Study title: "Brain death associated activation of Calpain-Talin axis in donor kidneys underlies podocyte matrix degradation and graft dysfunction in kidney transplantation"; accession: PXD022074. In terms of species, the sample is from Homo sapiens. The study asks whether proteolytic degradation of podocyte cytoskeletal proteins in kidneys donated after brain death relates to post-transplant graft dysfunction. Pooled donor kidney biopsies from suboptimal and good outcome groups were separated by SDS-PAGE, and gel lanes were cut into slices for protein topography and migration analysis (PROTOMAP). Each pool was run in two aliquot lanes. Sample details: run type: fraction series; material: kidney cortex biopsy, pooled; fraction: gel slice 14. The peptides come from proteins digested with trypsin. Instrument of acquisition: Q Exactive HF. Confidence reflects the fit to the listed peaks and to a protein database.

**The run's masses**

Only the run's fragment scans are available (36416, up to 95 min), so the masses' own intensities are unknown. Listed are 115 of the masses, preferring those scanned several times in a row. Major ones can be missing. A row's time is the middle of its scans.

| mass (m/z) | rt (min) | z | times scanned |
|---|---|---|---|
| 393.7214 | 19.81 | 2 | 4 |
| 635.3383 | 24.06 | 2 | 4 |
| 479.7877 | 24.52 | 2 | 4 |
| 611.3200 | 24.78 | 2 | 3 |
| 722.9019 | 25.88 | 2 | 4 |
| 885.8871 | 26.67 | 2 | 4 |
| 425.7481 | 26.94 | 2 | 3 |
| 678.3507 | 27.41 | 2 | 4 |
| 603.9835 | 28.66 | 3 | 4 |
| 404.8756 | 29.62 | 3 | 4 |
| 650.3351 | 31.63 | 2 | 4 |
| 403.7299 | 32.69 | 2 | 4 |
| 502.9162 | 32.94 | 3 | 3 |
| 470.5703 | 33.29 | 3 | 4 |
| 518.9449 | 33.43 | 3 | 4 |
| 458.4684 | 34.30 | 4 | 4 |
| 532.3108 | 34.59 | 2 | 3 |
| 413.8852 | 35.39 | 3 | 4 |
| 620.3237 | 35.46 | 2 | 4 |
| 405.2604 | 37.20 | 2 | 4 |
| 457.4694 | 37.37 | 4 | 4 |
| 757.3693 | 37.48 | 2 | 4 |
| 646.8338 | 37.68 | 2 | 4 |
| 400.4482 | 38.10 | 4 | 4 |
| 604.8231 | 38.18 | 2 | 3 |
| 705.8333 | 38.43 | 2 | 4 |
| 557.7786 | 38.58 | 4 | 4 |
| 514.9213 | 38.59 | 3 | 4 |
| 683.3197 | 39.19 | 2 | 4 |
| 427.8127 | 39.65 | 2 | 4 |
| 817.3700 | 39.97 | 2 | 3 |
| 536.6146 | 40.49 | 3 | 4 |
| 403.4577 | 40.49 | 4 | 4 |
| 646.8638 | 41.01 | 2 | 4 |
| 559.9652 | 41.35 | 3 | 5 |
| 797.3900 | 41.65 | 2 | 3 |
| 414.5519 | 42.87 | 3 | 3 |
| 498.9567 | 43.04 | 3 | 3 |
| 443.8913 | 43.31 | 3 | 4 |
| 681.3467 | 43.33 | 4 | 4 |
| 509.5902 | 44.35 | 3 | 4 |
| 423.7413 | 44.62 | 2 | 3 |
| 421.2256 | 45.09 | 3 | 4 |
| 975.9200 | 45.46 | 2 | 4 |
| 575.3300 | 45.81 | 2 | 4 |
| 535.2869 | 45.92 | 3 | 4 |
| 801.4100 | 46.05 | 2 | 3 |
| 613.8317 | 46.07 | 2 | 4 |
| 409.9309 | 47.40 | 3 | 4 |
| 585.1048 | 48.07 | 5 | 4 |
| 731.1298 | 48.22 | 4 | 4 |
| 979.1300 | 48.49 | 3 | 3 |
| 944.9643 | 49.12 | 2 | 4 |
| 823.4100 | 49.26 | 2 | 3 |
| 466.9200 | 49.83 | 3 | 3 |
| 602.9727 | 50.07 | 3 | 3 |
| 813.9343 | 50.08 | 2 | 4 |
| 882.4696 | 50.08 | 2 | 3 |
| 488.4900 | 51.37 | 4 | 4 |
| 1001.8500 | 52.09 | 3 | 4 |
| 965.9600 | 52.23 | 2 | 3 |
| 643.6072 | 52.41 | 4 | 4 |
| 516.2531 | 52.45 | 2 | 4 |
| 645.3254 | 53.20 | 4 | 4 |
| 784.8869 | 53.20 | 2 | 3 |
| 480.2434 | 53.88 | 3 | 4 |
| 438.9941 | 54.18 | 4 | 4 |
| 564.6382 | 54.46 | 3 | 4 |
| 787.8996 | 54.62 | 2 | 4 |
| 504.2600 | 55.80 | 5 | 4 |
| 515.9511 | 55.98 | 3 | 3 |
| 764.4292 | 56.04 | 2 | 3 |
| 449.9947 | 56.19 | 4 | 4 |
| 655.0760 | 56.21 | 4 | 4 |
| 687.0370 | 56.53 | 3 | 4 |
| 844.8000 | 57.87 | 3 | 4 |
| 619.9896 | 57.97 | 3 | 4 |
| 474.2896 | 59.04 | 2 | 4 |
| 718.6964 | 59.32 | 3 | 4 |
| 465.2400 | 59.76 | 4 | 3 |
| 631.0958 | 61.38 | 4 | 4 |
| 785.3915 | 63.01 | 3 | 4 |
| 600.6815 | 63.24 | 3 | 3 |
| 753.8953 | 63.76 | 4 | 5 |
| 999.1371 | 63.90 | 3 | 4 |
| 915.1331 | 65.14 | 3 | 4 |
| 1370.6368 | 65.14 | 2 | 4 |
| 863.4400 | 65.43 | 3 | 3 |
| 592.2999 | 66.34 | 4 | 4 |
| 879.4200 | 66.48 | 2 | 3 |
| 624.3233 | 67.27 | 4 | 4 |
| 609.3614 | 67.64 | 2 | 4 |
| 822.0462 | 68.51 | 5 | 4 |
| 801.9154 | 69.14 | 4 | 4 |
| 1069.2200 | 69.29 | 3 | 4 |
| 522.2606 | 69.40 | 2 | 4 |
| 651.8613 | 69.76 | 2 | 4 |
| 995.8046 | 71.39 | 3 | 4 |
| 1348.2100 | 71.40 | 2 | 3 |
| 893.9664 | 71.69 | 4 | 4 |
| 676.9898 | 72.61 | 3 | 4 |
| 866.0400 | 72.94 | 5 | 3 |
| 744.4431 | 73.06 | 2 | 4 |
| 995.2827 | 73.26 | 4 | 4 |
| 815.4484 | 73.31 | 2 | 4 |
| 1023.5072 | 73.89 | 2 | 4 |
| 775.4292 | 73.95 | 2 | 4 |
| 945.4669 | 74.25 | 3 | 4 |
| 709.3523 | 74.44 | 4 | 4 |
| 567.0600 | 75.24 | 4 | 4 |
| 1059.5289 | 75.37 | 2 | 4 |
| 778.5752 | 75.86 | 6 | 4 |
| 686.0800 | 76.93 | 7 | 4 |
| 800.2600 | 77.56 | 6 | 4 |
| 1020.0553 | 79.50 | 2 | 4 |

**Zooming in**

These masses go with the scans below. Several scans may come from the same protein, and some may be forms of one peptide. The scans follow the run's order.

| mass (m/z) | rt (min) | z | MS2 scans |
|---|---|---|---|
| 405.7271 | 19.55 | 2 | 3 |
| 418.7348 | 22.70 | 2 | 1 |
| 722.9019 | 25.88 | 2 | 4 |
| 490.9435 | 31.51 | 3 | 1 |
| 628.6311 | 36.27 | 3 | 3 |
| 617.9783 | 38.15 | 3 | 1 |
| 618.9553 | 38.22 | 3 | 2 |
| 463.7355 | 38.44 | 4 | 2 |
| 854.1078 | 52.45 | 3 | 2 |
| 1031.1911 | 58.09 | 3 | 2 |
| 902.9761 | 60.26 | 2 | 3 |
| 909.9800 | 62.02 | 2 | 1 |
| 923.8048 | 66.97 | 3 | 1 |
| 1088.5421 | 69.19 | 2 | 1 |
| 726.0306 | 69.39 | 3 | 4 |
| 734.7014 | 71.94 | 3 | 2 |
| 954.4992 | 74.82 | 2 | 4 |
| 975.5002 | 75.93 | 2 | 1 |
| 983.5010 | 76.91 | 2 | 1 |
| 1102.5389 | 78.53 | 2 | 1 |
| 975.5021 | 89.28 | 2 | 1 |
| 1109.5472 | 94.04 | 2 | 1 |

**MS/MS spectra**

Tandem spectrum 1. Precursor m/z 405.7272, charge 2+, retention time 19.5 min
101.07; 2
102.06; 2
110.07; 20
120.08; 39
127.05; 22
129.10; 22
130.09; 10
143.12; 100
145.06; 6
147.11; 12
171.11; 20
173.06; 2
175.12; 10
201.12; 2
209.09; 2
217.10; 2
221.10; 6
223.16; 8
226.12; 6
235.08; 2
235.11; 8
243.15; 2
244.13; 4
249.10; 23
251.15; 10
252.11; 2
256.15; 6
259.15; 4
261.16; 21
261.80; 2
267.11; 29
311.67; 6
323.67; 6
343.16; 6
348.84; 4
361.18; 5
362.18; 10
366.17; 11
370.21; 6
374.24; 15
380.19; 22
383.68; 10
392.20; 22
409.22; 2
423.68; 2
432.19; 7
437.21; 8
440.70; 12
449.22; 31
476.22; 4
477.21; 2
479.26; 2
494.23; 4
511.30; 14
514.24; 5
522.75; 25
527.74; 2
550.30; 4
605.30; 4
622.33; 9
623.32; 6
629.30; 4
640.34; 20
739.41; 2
Suggested sequence: AVEHINK (confidence 0.99)
Protein: Alpha-enolase (ENO1, P06733)
Interpreted peaks: 143.12: a2+, 267.11: int. EH, 249.10: int. EH-H2O, 129.10: y1-H2O+, 380.19: int. EHI, 261.16: y2+, 171.11: b2+, 640.34: y5+, 110.07: imm H, 374.24: y3+, 511.30: y4+, 147.11: y1+, 366.17: int. VEH, 362.18: int. EHI-H2O, 130.09: y1-NH3+, 251.15: int. HI, 622.33: y5-H2O+, 437.21: b4+, 223.16: int. HI-CO, 323.67: b6-H2O++, 256.15: y4++, 311.67: y5-H2O++, 623.32: y5-NH3+, 370.21: y6++, 244.13: y2-NH3+, 494.23: int. EHIN, 550.30: b5+, 739.41: y6+, 102.06: imm E, 479.26: int. VEHI, 409.22: a4+, 243.15: y2-H2O+

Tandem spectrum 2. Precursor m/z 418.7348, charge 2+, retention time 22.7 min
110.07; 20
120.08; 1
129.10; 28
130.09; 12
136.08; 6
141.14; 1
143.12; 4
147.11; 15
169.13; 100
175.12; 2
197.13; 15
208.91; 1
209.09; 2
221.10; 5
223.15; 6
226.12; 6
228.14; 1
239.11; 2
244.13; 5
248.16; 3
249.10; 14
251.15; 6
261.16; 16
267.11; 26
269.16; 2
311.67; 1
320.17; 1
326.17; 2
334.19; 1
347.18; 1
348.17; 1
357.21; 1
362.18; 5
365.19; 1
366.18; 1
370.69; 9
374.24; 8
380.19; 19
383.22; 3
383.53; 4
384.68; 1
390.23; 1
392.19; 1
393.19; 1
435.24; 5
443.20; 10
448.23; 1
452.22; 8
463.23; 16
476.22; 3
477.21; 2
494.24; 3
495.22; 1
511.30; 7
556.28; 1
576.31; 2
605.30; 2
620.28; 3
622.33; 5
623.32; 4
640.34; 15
Relative to scan 1, this peptide measures about 26.02 Da heavier. Shared peaks include that scan's y1+, y2+, y3+, y4+ and y5+. Moved by the same mass: that scan's b2+ to 197.13, b4+ to 463.23, b5+ to 576.31.
Suggested sequence: [Delta:H(2)C(2)]-AVEHINK (confidence 0.80); something else (confidence 0.20)
Protein: Alpha-enolase (ENO1, P06733), if the peptide is right
Interpreted peaks: 169.13: a2+, 129.10: y1-H2O+, 267.11: int. EH, 110.07: imm H, 380.19: int. EHI, 463.23: b4+, 261.16: y2+, 640.34: y5+, 147.11: y1+, 197.13: b2+, 249.10: int. EH-H2O, 130.09: y1-NH3+, 374.24: y3+, 511.30: y4+, 251.15: int. HI, 223.15: int. HI-CO, 622.33: y5-H2O+, 435.24: a4+, 362.18: int. EHI-H2O, 244.13: y2-NH3+, 494.24: int. EHIN, 326.17: b3+, 576.31: b5+, 239.11: int. EH-CO, 366.18: int. VEH, 357.21: y3-NH3+, 228.14: int. IN, 365.19: int. HIN, 311.67: y5-H2O++, 348.17: int. VEH-H2O

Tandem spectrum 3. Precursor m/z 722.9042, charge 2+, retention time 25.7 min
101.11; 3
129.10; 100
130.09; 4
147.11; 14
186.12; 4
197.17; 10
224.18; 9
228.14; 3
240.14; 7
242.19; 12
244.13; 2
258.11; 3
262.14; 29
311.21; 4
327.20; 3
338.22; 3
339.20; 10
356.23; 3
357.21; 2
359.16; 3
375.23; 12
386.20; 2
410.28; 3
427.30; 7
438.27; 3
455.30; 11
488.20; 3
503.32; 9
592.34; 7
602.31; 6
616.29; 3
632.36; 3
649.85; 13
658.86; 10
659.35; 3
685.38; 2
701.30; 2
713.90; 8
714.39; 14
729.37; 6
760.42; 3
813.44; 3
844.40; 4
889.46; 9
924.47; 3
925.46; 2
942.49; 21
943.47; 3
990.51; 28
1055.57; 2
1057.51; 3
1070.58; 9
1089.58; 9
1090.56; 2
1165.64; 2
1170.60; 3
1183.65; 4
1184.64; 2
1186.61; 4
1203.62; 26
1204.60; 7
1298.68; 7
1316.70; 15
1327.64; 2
Suggested sequence: KLNVTEQEKIDK (confidence 0.99)
Protein: Alpha-enolase (ENO1, P06733)
Interpreted peaks: 129.10: y1-H2O+, 262.14: y2+, 990.51: y8+, 1203.62: y10+, 942.49: b8+, 1316.70: y11+, 714.39: precursor-NH3++, 147.11: y1+, 649.85: b11++, 242.19: b2+, 375.23: y3+, 455.30: b4+, 339.20: b3-NH3+, 658.86: y11++, 224.18: b2-H2O+, 503.32: y4+, 1089.58: y9+, 1070.58: b9+, 889.46: y7+, 713.90: precursor-H2O++, 427.30: a4+, 1298.68: b11+, 592.34: b10++, 602.31: y10++, 130.09: y1-NH3+, 1183.65: b10+, 1186.61: y10-NH3+, 101.11: a1+, 813.44: b7+, 258.11: int. EQ, 760.42: y6+, 356.23: b3+, 228.14: int. LN, 488.20: int. TEQE, 438.27: b4-NH3+, 359.16: int. TEQ, 338.22: b3-H2O+, 924.47: b8-H2O+, 632.36: y5+, 327.20: int. LNV, 244.13: y2-H2O+, 685.38: b6+, 925.46: b8-NH3+, 386.20: int. QEK, 357.21: y3-H2O+

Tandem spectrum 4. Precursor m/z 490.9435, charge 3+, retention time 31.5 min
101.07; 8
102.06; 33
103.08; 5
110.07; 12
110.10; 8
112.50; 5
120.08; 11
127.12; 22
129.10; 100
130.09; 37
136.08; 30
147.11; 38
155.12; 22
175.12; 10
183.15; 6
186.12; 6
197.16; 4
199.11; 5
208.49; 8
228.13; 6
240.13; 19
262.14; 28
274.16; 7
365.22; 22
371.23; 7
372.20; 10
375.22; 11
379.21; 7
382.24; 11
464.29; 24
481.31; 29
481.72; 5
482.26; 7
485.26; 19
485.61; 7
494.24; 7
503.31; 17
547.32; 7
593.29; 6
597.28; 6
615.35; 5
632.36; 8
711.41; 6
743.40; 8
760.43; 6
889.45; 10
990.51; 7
Against scan 3, this peptide measures about 26.01 Da heavier. Recurring here: that scan's y1+, y2+, y3+, y4+, y5+, y6+, y7+ and y8+. Shifted by that mass: scan 3's b3+ to 382.24, b4+ to 481.31, b6+ to 711.41.
Suggested sequence: [Delta:H(2)C(2)]-KLNVTEQEKIDK (confidence 0.90)
Protein: Alpha-enolase (ENO1, P06733)
Interpreted peaks: 129.10: y1-H2O+, 147.11: y1+, 130.09: y1-NH3+, 102.06: imm E, 481.31: b4+, 262.14: y2+, 464.29: b4-NH3+, 127.12: a1+, 155.12: b1+, 365.22: b3-NH3+, 485.26: precursor-NH3+++, 503.31: y4+, 375.22: y3+, 382.24: b3+, 372.20: y6-NH3++, 889.45: y7+, 632.36: y5+, 743.40: y6-NH3+, 101.07: imm Q, 371.23: int. EKI, 990.51: y8+, 228.13: int. LN, 711.41: b6+, 760.43: y6+

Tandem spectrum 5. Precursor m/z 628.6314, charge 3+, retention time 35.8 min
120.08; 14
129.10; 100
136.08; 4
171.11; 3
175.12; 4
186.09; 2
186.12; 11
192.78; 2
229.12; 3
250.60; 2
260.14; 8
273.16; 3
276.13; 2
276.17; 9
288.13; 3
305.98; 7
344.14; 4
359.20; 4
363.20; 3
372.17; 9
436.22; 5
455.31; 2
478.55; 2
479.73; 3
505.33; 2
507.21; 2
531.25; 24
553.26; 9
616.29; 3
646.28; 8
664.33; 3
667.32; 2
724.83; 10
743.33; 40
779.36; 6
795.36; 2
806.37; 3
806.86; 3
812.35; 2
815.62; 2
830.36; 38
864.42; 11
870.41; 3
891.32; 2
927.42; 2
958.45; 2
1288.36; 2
Suggested sequence: SGKYDLDFKSPDD[Carbamidomethyl]PSR (confidence 0.90)
Protein: Alpha-enolase (ENO1, P06733)
Interpreted peaks: 743.33: y6+, 830.36: y7+, 531.25: y4+, 120.08: imm F, 186.12: int. GK, 724.83: y12++, 276.17: int. FK, 372.17: y6++, 553.26: y9++, 646.28: y5+, 779.36: b7+, 436.22: b4+, 175.12: y1+, 136.08: imm Y, 359.20: y3+, 344.14: int. DLD, 273.16: b3+, 806.37: y13++, 664.33: b6+, 870.41: y14++, 479.73: y8++, 363.20: int. FKS, 229.12: int. DL, 958.45: y8+, 812.35: y7-H2O+, 276.13: b5++, 507.21: int. YDLD, 667.32: y11++

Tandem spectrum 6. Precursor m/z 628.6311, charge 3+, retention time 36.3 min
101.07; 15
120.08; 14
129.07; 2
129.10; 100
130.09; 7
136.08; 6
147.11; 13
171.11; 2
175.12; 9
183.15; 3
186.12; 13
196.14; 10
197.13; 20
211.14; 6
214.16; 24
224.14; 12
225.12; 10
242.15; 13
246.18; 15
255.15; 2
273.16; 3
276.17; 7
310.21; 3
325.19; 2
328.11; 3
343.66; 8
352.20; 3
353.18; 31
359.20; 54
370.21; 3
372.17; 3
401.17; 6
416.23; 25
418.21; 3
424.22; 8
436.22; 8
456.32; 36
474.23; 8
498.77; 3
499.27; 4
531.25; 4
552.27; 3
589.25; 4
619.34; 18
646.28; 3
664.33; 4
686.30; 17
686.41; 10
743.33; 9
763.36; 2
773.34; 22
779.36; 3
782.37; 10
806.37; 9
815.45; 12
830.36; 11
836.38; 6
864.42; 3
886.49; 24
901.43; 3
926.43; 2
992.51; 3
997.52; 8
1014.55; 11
Suggested sequence: SGKYDLDFKSPD[Carbamidomethyl]DPSR (confidence 0.45); SGKYDLD[Carbamidomethyl]FKSPDDPSR (confidence 0.15); SGKYDLDFKSPDD[Carbamidomethyl]PSR (confidence 0.15); something else (confidence 0.25)
These differ only in where the modification sits.
Protein: Alpha-enolase (ENO1, P06733), if the peptide is right
Interpreted peaks for the first candidate: 359.20: y3+, 120.08: imm F, 830.36: y7+, 743.33: y6+, 806.37: y13++, 175.12: y1+, 474.23: y4+, 436.22: b4+, 136.08: imm Y, 664.33: b6+, 646.28: y5+, 273.16: b3+, 372.17: y6++, 779.36: b7+, 418.21: b4-H2O+, 926.43: b8+, 763.36: b13++, 255.15: b3-H2O+

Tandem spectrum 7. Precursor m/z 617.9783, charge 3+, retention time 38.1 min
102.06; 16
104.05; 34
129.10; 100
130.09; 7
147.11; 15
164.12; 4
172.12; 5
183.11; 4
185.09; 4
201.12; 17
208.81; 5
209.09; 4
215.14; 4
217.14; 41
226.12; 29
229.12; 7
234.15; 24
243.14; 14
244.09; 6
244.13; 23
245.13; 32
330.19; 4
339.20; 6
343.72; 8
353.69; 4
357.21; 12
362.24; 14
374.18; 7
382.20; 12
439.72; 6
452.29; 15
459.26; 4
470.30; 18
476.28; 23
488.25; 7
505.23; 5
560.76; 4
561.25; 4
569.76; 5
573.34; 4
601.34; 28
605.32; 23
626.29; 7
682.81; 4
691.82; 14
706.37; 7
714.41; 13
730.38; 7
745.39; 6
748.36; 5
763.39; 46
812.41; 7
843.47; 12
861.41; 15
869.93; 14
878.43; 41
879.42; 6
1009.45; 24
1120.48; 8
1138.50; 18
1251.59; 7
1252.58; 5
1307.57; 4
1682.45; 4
Suggested sequence: IDKLMIEMDGTENKSK (confidence 0.99)
Protein: Alpha-enolase (ENO1, P06733)
Interpreted peaks: 129.10: y1-H2O+, 763.39: y7+, 217.14: int. LM-CO, 878.43: y8+, 104.05: imm M, 245.13: int. LM, 601.34: b5+, 1009.45: y9+, 234.15: y2+, 244.13: int. DK, 605.32: y5+, 476.28: y4+, 470.30: b4+, 1138.50: y10+, 201.12: a2+, 102.06: imm E, 147.11: y1+, 452.29: b4-H2O+, 861.41: y8-NH3+, 362.24: y3+, 869.93: y15++, 243.14: int. IE, 691.82: y12++, 714.41: b6+, 357.21: b3+, 382.20: y7++, 843.47: b7+, 1120.48: y10-H2O+, 130.09: y1-NH3+, 374.18: int. MIE, 1251.59: y11+, 626.29: y11++, 229.12: b2+, 812.41: y14++, 706.37: y6+, 488.25: int. DKLM, 339.20: b3-H2O+, 244.09: int. EN, 439.72: y8++, 745.39: y7-H2O+, 748.36: y13++, 569.76: y10++, 505.23: y9++, 353.69: y6++, 215.14: int. IE-CO, 682.81: y12-H2O++, 573.34: a5+, 459.26: y4-NH3+

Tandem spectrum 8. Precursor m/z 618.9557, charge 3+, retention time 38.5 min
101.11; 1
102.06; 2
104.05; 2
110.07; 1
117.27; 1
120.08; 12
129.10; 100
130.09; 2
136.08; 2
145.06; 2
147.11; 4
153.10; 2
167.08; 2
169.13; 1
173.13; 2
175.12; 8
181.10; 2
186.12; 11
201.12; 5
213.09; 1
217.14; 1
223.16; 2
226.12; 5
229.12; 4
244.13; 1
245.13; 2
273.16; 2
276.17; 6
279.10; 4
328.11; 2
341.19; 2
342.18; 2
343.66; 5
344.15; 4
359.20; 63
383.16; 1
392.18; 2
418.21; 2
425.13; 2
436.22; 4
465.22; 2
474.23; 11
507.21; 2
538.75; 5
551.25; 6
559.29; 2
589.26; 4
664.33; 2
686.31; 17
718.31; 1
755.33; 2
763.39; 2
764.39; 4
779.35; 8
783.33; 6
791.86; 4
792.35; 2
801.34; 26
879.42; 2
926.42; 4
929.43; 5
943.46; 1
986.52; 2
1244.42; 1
Compared with scan 5, the neutral mass is about 29.03 Da lighter. Recurring here: scan 5's b3+, b4+, b6+, b7+, y1+ and y3+. Shifted by that mass, divided by the ion's charge: scan 5's y7+ to 801.34, y8+ to 929.43, y8++ to 465.22, y9++ to 538.75, y13++ to 791.86.
Suggested sequence: SGKYDLDFKS[Formyl]PDDPSR (confidence 0.90)
Protein: Alpha-enolase (ENO1, P06733)
Interpreted peaks: 359.20: y3+, 801.34: y7+, 686.31: y6+, 120.08: imm F, 186.12: int. GK, 474.23: y4+, 779.35: b7+, 175.12: y1+, 276.17: int. FK, 783.33: y7-H2O+, 551.25: b5+, 929.43: y8+, 343.66: y6++, 201.12: int. DL-CO, 226.12: int. KS[Formyl]-H2O, 538.75: y9++, 589.26: y5+, 926.42: b8+, 229.12: int. DL, 791.86: y13++, 279.10: int. YD, 436.22: b4+, 341.19: y3-H2O+, 136.08: imm Y, 418.21: b4-H2O+, 328.11: int. S[Formyl]PD, 273.16: b3+, 342.18: y3-NH3+, 145.06: b2+, 664.33: b6+, 465.22: y8++, 507.21: int. YDLD, 244.13: int. KS[Formyl], 213.09: int. S[Formyl]P

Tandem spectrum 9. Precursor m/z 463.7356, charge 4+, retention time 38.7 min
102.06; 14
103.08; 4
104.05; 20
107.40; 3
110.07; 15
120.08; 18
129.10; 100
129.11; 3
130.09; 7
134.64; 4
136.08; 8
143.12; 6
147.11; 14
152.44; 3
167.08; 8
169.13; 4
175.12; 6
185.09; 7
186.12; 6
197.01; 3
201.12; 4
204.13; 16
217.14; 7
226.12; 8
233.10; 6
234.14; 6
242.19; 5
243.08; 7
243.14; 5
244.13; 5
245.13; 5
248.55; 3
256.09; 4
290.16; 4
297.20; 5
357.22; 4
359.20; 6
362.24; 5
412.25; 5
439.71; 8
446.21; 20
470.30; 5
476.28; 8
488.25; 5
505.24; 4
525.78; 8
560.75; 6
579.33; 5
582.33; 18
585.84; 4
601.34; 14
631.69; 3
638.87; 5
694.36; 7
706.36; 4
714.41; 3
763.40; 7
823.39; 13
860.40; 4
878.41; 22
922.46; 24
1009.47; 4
Same neutral mass as scan 7, at another charge. The peaks in common include scan 7's y3+, y4+, y6+, y7+, y8+, y8++, y9+ and y9++.
Suggested sequence: IDKLMIEMDGTENKSK (confidence 0.99)
Protein: Alpha-enolase (ENO1, P06733)
Interpreted peaks: 129.10: y1-H2O+, 878.41: y8+, 104.05: imm M, 601.34: b5+, 102.06: imm E, 147.11: y1+, 439.71: y8++, 476.28: y4+, 763.40: y7+, 130.09: y1-NH3+, 560.75: y10-H2O++, 234.14: y2+, 470.30: b4+, 488.25: int. DKLM, 362.24: y3+, 1009.47: y9+, 706.36: y6+, 505.24: y9++, 357.22: b3+, 860.40: y8-H2O+, 201.12: a2+, 714.41: b6+

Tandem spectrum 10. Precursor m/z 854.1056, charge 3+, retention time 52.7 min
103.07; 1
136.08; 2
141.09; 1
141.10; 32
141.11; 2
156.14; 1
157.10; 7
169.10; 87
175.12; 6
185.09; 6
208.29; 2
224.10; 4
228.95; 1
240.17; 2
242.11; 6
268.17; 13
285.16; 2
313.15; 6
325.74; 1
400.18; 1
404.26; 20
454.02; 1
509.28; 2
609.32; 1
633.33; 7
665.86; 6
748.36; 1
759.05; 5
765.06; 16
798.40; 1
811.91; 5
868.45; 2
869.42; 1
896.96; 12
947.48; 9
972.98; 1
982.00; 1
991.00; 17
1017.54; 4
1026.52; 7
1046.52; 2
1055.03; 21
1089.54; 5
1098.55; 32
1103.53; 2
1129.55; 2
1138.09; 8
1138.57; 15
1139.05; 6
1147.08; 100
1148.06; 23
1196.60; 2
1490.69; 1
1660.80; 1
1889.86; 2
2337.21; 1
Suggested sequence: [Delta:H(2)C(2)]-AAVPSGASTGIYEALELRDNDKTR (confidence 0.85); something else (confidence 0.15)
Protein: Alpha-enolase (ENO1, P06733)
Interpreted peaks: 1147.08: y21++, 169.10: b2+, 141.10: a2+, 1098.55: y20++, 1055.03: y19++, 404.26: y3+, 991.00: y17++, 765.06: y21+++, 1138.57: y21-NH3++, 268.17: b3+, 896.96: y15++, 947.48: y16++, 633.33: y5+, 1026.52: y18++, 157.10: int. PS-CO, 185.09: int. PS, 313.15: int. PSGA, 242.11: int. PSG, 665.86: y11++, 175.12: y1+, 811.91: y13++, 1089.54: y20-H2O++, 1017.54: y8+, 224.10: int. PSG-H2O, 509.28: b6+, 1129.55: y9-NH3+, 1196.60: y22++, 136.08: imm Y, 1046.52: y19-NH3++, 868.45: y14++, 240.17: a3+, 982.00: y17-H2O++, 400.18: int. PSGAS, 748.36: y6+

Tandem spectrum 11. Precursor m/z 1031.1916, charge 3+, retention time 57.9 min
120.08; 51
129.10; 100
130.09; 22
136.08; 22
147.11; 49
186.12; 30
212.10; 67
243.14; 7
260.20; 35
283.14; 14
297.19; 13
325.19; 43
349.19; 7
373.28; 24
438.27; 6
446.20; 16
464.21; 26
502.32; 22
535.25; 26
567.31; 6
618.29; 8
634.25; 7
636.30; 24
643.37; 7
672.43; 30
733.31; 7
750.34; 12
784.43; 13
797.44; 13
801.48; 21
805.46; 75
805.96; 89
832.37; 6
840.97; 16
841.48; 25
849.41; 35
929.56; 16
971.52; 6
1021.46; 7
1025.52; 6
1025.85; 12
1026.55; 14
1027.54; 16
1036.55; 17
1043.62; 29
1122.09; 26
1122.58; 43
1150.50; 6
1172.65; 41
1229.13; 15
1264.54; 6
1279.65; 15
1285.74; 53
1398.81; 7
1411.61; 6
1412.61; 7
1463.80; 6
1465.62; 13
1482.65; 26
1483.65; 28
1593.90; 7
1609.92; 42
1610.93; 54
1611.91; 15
Suggested sequence: YGKDATNVGDEGGFAPNILENKEGLELLK (confidence 0.99)
Protein: Alpha-enolase (ENO1, P06733)
Interpreted peaks: 129.10: y1-H2O+, 805.96: y14++ 13C, 805.46: y14++, 212.10: int. PN, 1610.93: y14+ 13C, 1285.74: y11+, 120.08: imm F, 147.11: y1+, 325.19: int. PNI, 1122.58: y21++ 13C, 1609.92: y14+, 1172.65: y10+, 260.20: y2+, 849.41: b8+, 672.43: y6+, 186.12: int. GK, 1043.62: y9+, 1483.65: b15+ 13C, 535.25: b5+, 1482.65: b15+, 464.21: b4+, 1122.09: y21++, 841.48: y15++ 13C, 373.28: y3+, 636.30: b6+, 130.09: y1-NH3+, 136.08: imm Y, 502.32: y4+, 801.48: y7+, 446.20: b4-H2O+, 1027.54: y19-NH3++, 929.56: y8+, 840.97: y15++, 283.14: int. APN, 1465.62: b15-NH3+, 750.34: b7+, 618.29: b6-H2O+, 733.31: b7-NH3+, 1021.46: b10+, 643.37: y11++, 349.19: b3+, 1412.61: b14+ 13C, 1398.81: y12+, 243.14: int. LE, 567.31: int. PNILE, 1411.61: b14+, 1025.52: precursor-NH3+++, 1264.54: b13+, 832.37: b8-NH3+, 1150.50: b11+

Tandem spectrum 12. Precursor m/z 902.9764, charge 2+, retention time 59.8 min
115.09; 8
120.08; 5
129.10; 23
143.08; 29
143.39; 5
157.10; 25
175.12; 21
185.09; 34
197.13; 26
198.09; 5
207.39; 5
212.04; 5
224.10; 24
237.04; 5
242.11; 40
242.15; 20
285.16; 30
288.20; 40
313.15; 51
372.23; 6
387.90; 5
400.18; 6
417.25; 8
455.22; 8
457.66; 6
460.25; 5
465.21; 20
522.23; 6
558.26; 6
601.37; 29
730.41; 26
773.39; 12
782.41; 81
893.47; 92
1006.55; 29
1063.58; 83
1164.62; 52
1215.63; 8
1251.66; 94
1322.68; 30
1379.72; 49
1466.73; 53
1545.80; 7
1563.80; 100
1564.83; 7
Suggested sequence: AAVPSGASTGIYEALELR (confidence 0.99)
Protein: Alpha-enolase (ENO1, P06733) (or a close relative)
Interpreted peaks: 1563.80: y15+, 1251.66: y11+, 893.47: y7+, 1063.58: y9+, 782.41: y15++, 1466.73: y14+, 1164.62: y10+, 313.15: int. PSGA, 1379.72: y13+, 288.20: y2+, 242.11: int. PSG, 185.09: int. PS, 1322.68: y12+, 601.37: y5+, 1006.55: y8+, 143.08: b2+, 197.13: int. VP, 730.41: y6+, 157.10: int. PS-CO, 224.10: int. PSG-H2O, 175.12: y1+, 242.15: b3+, 773.39: y15-H2O++, 115.09: a2+, 417.25: y3+, 1545.80: y15-H2O+, 400.18: int. PSGAS

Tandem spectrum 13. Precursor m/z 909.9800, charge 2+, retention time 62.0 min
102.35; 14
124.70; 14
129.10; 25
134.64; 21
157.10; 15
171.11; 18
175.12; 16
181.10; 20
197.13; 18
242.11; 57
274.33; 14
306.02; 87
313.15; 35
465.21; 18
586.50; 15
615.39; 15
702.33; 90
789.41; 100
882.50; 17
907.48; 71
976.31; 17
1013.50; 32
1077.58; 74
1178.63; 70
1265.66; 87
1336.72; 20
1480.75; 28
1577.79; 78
Against scan 12, the neutral mass is about 14.01 Da heavier. The peaks in common include that scan's y1+. Shifted by that mass: that scan's y5+ to 615.39, y7+ to 907.48, y9+ to 1077.58, y10+ to 1178.63, y11+ to 1265.66.
Suggested sequence: AAVPSGASTGIYEALE[Methyl]LR (confidence 0.75); AAVPSGASTGIYE[Methyl]ALELR (confidence 0.10); something else (confidence 0.15)
These differ only in where the modification sits.
Protein: Alpha-enolase (ENO1, P06733) (or a close relative)
Interpreted peaks for the first candidate: 789.41: y15++, 1265.66: y11+, 1577.79: y15+, 1077.58: y9+, 907.48: y7+, 1178.63: y10+, 242.11: int. PSG, 313.15: int. PSGA, 1480.75: y14+, 1336.72: y12+, 171.11: int. AV, 197.13: int. VP, 175.12: y1+, 615.39: y5+

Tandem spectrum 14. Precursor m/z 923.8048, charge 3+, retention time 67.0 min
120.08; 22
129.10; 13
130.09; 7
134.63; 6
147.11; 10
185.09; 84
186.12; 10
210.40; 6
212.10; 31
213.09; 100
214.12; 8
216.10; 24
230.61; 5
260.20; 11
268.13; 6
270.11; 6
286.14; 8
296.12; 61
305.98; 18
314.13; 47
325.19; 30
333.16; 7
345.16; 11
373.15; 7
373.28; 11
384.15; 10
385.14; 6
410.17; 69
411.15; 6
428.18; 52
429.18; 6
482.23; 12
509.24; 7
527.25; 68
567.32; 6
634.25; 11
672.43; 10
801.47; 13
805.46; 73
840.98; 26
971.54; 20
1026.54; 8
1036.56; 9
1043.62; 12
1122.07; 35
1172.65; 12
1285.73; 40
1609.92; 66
Against scan 11, the neutral mass is about 322.16 Da lighter. Recurring here: that scan's y7+, y9+, y10+, y11+, y14+, y14++, y15++ and y21++. Shifted by that mass: that scan's b5+ to 213.09 (b2+ here), b6+ to 314.13 (b3+ here), b7+ to 428.18 (b4+ here), b8+ to 527.25 (b5+ here).
Suggested sequence: [Delta:H(2)C(2)]-DATNVGDEGGFAPNILENKEGLELLK (confidence 0.90)
Protein: Alpha-enolase (ENO1, P06733)
Interpreted peaks: 213.09: b2+, 185.09: a2+, 805.46: y14++, 410.17: b4-H2O+, 527.25: b5+, 1609.92: y14+, 296.12: b3-H2O+, 428.18: b4+, 314.13: b3+, 1285.73: y11+, 1122.07: y21++, 212.10: int. PN, 325.19: int. PNI, 840.98: y15++, 216.10: int. TN, 120.08: imm F, 971.54: y18++, 801.47: y7+, 129.10: y1-H2O+, 1172.65: y10+, 1043.62: y9+, 260.20: y2+, 373.28: y3+, 672.43: y6+, 186.12: int. NV-CO, 147.11: y1+, 286.14: a3+, 214.12: int. NV, 130.09: y1-NH3+, 509.24: b5-H2O+, 333.16: int. GGFA, 411.15: b4-NH3+, 567.32: int. PNILE

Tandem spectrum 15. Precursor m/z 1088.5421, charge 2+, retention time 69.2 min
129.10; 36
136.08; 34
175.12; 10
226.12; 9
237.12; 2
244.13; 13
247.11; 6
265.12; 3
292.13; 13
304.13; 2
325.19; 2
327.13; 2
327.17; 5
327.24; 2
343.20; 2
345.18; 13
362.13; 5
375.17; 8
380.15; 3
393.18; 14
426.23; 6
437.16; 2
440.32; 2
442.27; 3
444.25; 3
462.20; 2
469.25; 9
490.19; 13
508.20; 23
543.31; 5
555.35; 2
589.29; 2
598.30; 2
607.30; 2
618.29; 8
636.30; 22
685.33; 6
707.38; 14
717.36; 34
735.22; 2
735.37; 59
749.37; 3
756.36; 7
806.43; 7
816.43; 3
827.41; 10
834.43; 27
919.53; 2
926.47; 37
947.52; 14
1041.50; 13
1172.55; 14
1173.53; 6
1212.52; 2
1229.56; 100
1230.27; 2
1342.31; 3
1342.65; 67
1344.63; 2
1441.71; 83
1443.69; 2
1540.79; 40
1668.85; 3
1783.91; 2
Suggested sequence: AGYTDKVVIGMDVAASEFFR (confidence 0.99)
Protein: Alpha-enolase (ENO1, P06733)
Interpreted peaks: 1229.56: y11+, 1441.71: y13+, 1342.65: y12+, 735.37: b7+, 1540.79: y14+, 926.47: y8+, 717.36: b7-H2O+, 136.08: imm Y, 834.43: b8+, 508.20: b5+, 636.30: b6+, 393.18: b4+, 1172.55: y10+, 947.52: b9+, 707.38: a7+, 1041.50: y9+, 292.13: b3+, 490.19: b5-H2O+, 244.13: int. DK, 345.18: int. TDK, 175.12: y1+, 827.41: y7+, 469.25: y3+, 618.29: b6-H2O+, 375.17: b4-H2O+, 756.36: y6+, 685.33: y5+, 247.11: int. YT-H2O, 327.17: int. TDK-H2O, 380.15: int. YTD, 816.43: b8-H2O+, 265.12: int. YT, 444.25: int. TDKV, 442.27: int. DKVV, 1212.52: y11-NH3+, 343.20: int. DKV, 1783.91: y16+, 440.32: int. KVVI, 919.53: a9+, 237.12: int. YT-CO, 327.24: int. KVV, 598.30: y4+, 437.16: int. GYTD

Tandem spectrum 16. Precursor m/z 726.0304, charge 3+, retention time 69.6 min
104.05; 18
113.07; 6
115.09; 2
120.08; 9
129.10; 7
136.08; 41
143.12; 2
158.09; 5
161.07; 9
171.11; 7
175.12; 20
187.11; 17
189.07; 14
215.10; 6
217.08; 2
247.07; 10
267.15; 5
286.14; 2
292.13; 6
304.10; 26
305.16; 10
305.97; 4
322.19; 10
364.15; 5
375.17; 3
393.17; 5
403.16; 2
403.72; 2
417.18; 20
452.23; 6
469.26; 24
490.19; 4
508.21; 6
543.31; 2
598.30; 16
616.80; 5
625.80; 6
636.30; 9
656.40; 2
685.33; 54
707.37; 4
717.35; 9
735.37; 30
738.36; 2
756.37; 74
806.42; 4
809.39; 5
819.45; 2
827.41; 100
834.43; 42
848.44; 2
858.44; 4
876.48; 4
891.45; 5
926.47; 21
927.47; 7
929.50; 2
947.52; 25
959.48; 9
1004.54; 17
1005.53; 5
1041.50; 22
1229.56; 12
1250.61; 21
The same neutral mass as scan 15, in a different charge state and at about the same time. Shared peaks include that scan's y3+, y4+, y5+, y6+, y7+, y8+, y9+ and y11+.
Suggested sequence: AGYTDKVVIGMDVAASEFFR (confidence 0.99)
Protein: Alpha-enolase (ENO1, P06733)
Interpreted peaks: 827.41: y7+, 756.37: y6+, 685.33: y5+, 834.43: b8+, 136.08: imm Y, 735.37: b7+, 304.10: int. GMD, 947.52: b9+, 469.26: y3+, 1041.50: y9+, 926.47: y8+, 1250.61: b12+, 417.18: int. IGMD, 175.12: y1+, 104.05: imm M, 187.11: int. DV-CO, 1004.54: b10+, 598.30: y4+, 189.07: int. GM, 1229.56: y11+, 305.16: y2-NH3+, 247.07: int. MD, 322.19: y2+, 717.35: b7-H2O+, 636.30: b6+, 120.08: imm F, 161.07: int. GM-CO, 171.11: int. IG, 625.80: b12++, 292.13: b3+, 215.10: int. DV, 452.23: y3-NH3+, 508.21: b5+, 809.39: y7-H2O+, 393.17: b4+, 158.09: y1-NH3+, 364.15: int. SEF, 616.80: b12-H2O++, 490.19: b5-H2O+, 707.37: a7+, 286.14: int. DVA, 143.12: int. IG-CO, 217.08: int. TD, 403.16: int. GMDV, 738.36: y6-H2O+

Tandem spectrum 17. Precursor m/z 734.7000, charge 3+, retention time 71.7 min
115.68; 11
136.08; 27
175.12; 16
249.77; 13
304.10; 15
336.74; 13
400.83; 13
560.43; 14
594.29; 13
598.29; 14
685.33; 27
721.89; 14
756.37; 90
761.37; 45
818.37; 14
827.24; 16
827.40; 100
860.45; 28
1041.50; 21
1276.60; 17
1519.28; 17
Suggested sequence: [Delta:H(2)C(2)]-AGYTDKVVIGMDVAASEFFR (confidence 0.35); something else (confidence 0.65)
Protein: Alpha-enolase (ENO1, P06733), if the peptide is right
Interpreted peaks: 827.40: y7+, 756.37: y6+, 761.37: b7+, 860.45: b8+, 685.33: y5+, 136.08: imm Y, 1041.50: y9+, 1276.60: b12+, 175.12: y1+, 304.10: int. GMD, 598.29: y4+

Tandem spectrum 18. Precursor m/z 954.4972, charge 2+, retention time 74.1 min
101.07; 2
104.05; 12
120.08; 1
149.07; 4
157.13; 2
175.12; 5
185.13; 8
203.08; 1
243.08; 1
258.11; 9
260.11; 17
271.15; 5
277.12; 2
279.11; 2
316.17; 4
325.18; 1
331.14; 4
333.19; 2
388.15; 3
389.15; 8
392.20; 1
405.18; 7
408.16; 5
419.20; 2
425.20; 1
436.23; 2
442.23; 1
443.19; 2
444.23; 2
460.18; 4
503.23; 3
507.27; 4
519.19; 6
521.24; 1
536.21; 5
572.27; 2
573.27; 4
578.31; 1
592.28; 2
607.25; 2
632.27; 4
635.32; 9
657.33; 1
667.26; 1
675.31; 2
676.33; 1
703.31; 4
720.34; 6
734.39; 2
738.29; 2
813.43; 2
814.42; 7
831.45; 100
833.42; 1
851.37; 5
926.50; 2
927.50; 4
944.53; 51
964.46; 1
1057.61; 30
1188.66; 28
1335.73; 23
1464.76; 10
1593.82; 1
Suggested sequence: LAMQEFMILPVGAANFR (confidence 0.99)
Protein: Alpha-enolase (ENO1, P06733)
Interpreted peaks: 831.45: y8+, 944.53: y9+, 1057.61: y10+, 1188.66: y11+, 1335.73: y12+, 260.11: int. MQ, 104.05: imm M, 1464.76: y13+, 635.32: y6+, 258.11: int. QE, 389.15: int. MQE, 185.13: b2+, 814.42: y8-NH3+, 405.18: int. QEF, 720.34: b6+, 175.12: y1+, 851.37: b7+, 408.16: int. EFM, 536.21: int. MQEF, 316.17: b3+, 460.18: int. AMQE, 331.14: int. AMQ, 927.50: y9-NH3+, 507.27: y4+, 573.27: b5+, 703.31: b6-NH3+, 101.07: imm Q, 279.11: int. FM, 444.23: b4+, 157.13: a2+, 734.39: y7+, 419.20: y3-NH3+, 436.23: y3+, 277.12: int. EF, 521.24: int. EFMI, 392.20: int. FMI, 203.08: int. AM, 578.31: y5+, 120.08: imm F, 964.46: b8+, 325.18: int. PVGA

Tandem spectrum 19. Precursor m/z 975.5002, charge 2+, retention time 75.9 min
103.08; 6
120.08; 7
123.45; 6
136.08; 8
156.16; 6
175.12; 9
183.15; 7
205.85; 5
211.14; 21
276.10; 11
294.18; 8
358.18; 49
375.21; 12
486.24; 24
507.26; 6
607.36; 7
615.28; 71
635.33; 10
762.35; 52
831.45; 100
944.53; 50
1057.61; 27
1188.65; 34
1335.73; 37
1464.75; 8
Compared with scan 18, this peptide measures about 42.01 Da heavier. The peaks in common include scan 18's y4+, y6+, y8+, y9+, y10+, y11+, y12+ and y13+. Shifted by that mass: scan 18's b3+ to 358.18, b4+ to 486.24, b5+ to 615.28, b6+ to 762.35.
Suggested sequence: [Delta:H(2)C(2)]-LAM[Oxidation]QEFMILPVGAANFR (confidence 0.90)
Protein: Alpha-enolase (ENO1, P06733)
Interpreted peaks: 831.45: y8+, 615.28: b5+, 762.35: b6+, 944.53: y9+, 358.18: b3+, 1335.73: y12+, 1188.65: y11+, 1057.61: y10+, 486.24: b4+, 211.14: b2+, 276.10: int. M[Oxidation]Q, 635.33: y6+, 175.12: y1+, 1464.75: y13+, 294.18: b3-CH4SO+, 120.08: imm F, 183.15: a2+, 507.26: y4+

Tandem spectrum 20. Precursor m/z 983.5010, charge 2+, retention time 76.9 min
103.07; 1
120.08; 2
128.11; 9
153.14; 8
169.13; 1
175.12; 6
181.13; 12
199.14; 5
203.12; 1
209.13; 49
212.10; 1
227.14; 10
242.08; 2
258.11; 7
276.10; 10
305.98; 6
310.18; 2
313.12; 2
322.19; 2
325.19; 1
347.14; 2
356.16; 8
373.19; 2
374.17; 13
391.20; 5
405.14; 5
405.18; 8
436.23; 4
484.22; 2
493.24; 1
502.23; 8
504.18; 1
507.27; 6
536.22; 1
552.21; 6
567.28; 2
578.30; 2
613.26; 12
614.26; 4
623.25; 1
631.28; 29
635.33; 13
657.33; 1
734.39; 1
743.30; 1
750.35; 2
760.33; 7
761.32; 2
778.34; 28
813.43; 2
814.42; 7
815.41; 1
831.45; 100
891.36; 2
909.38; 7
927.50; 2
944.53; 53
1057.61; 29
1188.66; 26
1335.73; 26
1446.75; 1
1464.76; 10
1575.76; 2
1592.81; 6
Relative to scan 19, this peptide measures about 16.00 Da heavier. Shared peaks include scan 19's y4+, y6+, y8+, y9+, y10+, y11+, y12+ and y13+. Moved by the same mass: scan 19's b2+ to 227.14, b3+ to 374.17, b4+ to 502.23, b5+ to 631.28, b6+ to 778.34.
Suggested sequence: [Acetyl]-LAM[Oxidation]QEFMILPVGAANFR (confidence 0.75); something else (confidence 0.25)
Protein: Alpha-enolase (ENO1, P06733), if the peptide is right
Interpreted peaks: 831.45: y8+, 944.53: y9+, 209.13: b2-H2O+, 631.28: b5+, 1057.61: y10+, 778.34: b6+, 1188.66: y11+, 1335.73: y12+, 374.17: b3+, 635.33: y6+, 613.26: b5-H2O+, 1464.76: y13+, 227.14: b2+, 276.10: int. M[Oxidation]Q, 128.11: a1+, 502.23: b4+, 405.18: int. QEF, 356.16: b3-H2O+, 258.11: int. QE, 760.33: b6-H2O+, 814.42: y8-NH3+, 909.38: b7+, 507.27: y4+, 175.12: y1+, 552.21: int. M[Oxidation]QEF, 199.14: a2+, 436.23: y3+, 484.22: b4-H2O+, 567.28: b5-CH4SO+, 310.18: b3-CH4SO+, 750.35: a6+, 322.19: y2+, 347.14: int. AM[Oxidation]Q, 120.08: imm F, 578.30: y5+, 927.50: y9-NH3+, 761.32: b6-NH3+, 325.19: int. PVGA, 536.22: int. QEFM, 1446.75: y13-H2O+

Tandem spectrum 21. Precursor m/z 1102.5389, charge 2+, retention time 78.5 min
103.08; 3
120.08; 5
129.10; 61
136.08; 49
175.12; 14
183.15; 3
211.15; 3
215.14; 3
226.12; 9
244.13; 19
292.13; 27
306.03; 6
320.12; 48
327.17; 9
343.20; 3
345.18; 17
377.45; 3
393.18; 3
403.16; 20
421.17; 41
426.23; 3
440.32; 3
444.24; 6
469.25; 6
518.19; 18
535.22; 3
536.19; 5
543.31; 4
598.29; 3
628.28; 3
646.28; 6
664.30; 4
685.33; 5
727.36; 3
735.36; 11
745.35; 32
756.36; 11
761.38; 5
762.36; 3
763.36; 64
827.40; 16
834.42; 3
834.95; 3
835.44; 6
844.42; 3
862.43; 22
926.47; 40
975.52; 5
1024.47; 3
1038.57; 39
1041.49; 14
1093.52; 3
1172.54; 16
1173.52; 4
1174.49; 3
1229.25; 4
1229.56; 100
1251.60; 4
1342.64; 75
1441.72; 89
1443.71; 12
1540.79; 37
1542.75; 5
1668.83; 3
Against scan 15, the neutral mass is about 27.99 Da heavier. Recurring here: scan 15's y7+, y8+, y9+, y10+, y11+, y12+, y13+ and y14+. Shifted by that mass: scan 15's b3+ to 320.12, b4+ to 421.17, b5+ to 536.19, b6+ to 664.30, b7+ to 763.36.
Suggested sequence: [Formyl]-AGYTDKVVIGMDVAASEFFR (confidence 0.90)
Protein: Alpha-enolase (ENO1, P06733)
Interpreted peaks: 1229.56: y11+, 1441.72: y13+, 1342.64: y12+, 763.36: b7+, 136.08: imm Y, 320.12: b3+, 421.17: b4+, 926.47: y8+, 1540.79: y14+, 745.35: b7-H2O+, 292.13: a3+, 862.43: b8+, 403.16: b4-H2O+, 244.13: int. DK, 518.19: b5-H2O+, 345.18: int. TDK, 827.40: y7+, 1172.54: y10+, 175.12: y1+, 1041.49: y9+, 756.36: y6+, 735.36: a7+, 327.17: int. TDK-H2O, 469.25: y3+, 646.28: b6-H2O+, 444.24: int. TDKV, 975.52: b9+, 120.08: imm F, 536.19: b5+, 685.33: y5+, 664.30: b6+, 343.20: int. DKV, 440.32: int. KVVI, 834.95: y15++, 1024.47: y9-NH3+, 1093.52: precursor-H2O++, 598.29: y4+, 844.42: b8-H2O+

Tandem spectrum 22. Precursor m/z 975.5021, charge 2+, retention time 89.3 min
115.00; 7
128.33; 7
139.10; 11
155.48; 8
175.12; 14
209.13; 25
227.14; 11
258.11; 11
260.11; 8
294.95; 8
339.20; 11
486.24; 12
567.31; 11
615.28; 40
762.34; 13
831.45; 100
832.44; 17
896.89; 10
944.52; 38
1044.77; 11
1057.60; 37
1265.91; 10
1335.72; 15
Relative to scan 18, this peptide measures about 42.01 Da heavier. Recurring here: scan 18's y1+, y8+, y9+, y10+ and y12+. Shifted by that mass: scan 18's b2+ to 227.14, b4+ to 486.24, b5+ to 615.28, b6+ to 762.34.
Suggested sequence: [Acetyl]-LAMQEFMILPVGAANFR (confidence 0.90)
Protein: Alpha-enolase (ENO1, P06733)
Interpreted peaks: 831.45: y8+, 615.28: b5+, 944.52: y9+, 1057.60: y10+, 209.13: b2-H2O+, 1335.72: y12+, 175.12: y1+, 762.34: b6+, 486.24: b4+, 227.14: b2+, 260.11: int. MQ

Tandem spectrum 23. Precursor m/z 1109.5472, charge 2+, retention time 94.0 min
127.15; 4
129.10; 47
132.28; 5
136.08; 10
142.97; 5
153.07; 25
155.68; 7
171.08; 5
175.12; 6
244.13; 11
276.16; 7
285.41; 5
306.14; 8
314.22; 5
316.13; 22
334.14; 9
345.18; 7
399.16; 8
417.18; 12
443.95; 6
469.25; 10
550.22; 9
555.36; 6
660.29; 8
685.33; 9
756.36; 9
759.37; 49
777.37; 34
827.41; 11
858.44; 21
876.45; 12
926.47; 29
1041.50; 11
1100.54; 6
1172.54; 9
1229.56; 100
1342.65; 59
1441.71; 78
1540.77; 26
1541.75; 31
Compared with scan 15, the neutral mass is about 42.01 Da heavier. The peaks in common include scan 15's y7+, y8+, y9+, y10+, y11+, y12+, y13+ and y14+. Shifted by that mass: that scan's b3+ to 334.14, b5+ to 550.22, b7+ to 777.37, b8+ to 876.45.
Suggested sequence: [Acetyl]-AGYTDKVVIGMDVAASEFFR (confidence 0.90)
Protein: Alpha-enolase (ENO1, P06733)
Interpreted peaks: 1229.56: y11+, 1441.71: y13+, 1342.65: y12+, 759.37: b7-H2O+, 777.37: b7+, 926.47: y8+, 1540.77: y14+, 153.07: b2-H2O+, 316.13: b3-H2O+, 858.44: b8-H2O+, 876.45: b8+, 417.18: b4-H2O+, 1041.50: y9+, 244.13: int. DK, 827.41: y7+, 469.25: y3+, 136.08: imm Y, 685.33: y5+, 550.22: b5+, 334.14: b3+, 1172.54: y10+, 756.36: y6+, 306.14: a3+, 660.29: b6-H2O+, 345.18: int. TDK, 175.12: y1+, 1100.54: precursor-H2O++, 171.08: b2+

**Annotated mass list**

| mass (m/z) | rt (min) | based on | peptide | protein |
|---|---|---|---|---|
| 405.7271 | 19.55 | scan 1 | AVEHINK | ENO1 |
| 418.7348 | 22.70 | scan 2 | [Delta:H(2)C(2)]-AVEHINK (uncertain) | ENO1, if the peptide is right |
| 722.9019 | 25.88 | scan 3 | KLNVTEQEKIDK | ENO1 |
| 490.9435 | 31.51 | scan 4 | [Delta:H(2)C(2)]-KLNVTEQEKIDK | ENO1 |
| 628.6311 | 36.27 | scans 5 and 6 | SGKYDLDFKSPDD[Carbamidomethyl]PSR | ENO1 |
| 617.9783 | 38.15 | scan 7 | IDKLMIEMDGTENKSK | ENO1 |
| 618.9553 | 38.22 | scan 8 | SGKYDLDFKS[Formyl]PDDPSR | ENO1 |
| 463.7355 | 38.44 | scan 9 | IDKLMIEMDGTENKSK | ENO1 |
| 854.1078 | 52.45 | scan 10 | [Delta:H(2)C(2)]-AAVPSGASTGIYEALELRDNDKTR | ENO1 |
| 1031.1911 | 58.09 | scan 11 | YGKDATNVGDEGGFAPNILENKEGLELLK | ENO1 |
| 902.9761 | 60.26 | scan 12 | AAVPSGASTGIYEALELR | ENO1 (or a close relative) |
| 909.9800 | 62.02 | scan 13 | AAVPSGASTGIYEALE[Methyl]LR (site uncertain) | ENO1 (or a close relative) |
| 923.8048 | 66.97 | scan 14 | [Delta:H(2)C(2)]-DATNVGDEGGFAPNILENKEGLELLK | ENO1 |
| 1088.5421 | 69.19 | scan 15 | AGYTDKVVIGMDVAASEFFR | ENO1 |
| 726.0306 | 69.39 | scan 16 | AGYTDKVVIGMDVAASEFFR | ENO1 |
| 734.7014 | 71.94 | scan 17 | [Delta:H(2)C(2)]-AGYTDKVVIGMDVAASEFFR (only a guess) | ENO1, if the peptide is right |
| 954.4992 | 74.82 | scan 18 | LAMQEFMILPVGAANFR | ENO1 |
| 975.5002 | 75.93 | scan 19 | [Delta:H(2)C(2)]-LAM[Oxidation]QEFMILPVGAANFR | ENO1 |
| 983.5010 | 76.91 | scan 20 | [Acetyl]-LAM[Oxidation]QEFMILPVGAANFR (uncertain) | ENO1, if the peptide is right |
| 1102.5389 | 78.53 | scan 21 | [Formyl]-AGYTDKVVIGMDVAASEFFR | ENO1 |
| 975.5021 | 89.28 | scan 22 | [Acetyl]-LAMQEFMILPVGAANFR | ENO1 |
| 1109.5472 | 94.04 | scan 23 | [Acetyl]-AGYTDKVVIGMDVAASEFFR | ENO1 |

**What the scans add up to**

- Scans 1, 3, 4, 5, 7, 8, 9, 10, 11, 12, 13, 14, 15, 16, 18, 19, 21, 22 and 23: 10 peptides of Alpha-enolase (ENO1, P06733). These scans cover residues 33-56, 65-71, 81-105, 163-179, 200-228 and 234-269 of its 434 residues. 1 of the peptides could also come from a close relative. Scans 2, 6, 17 and 20 may belong here too.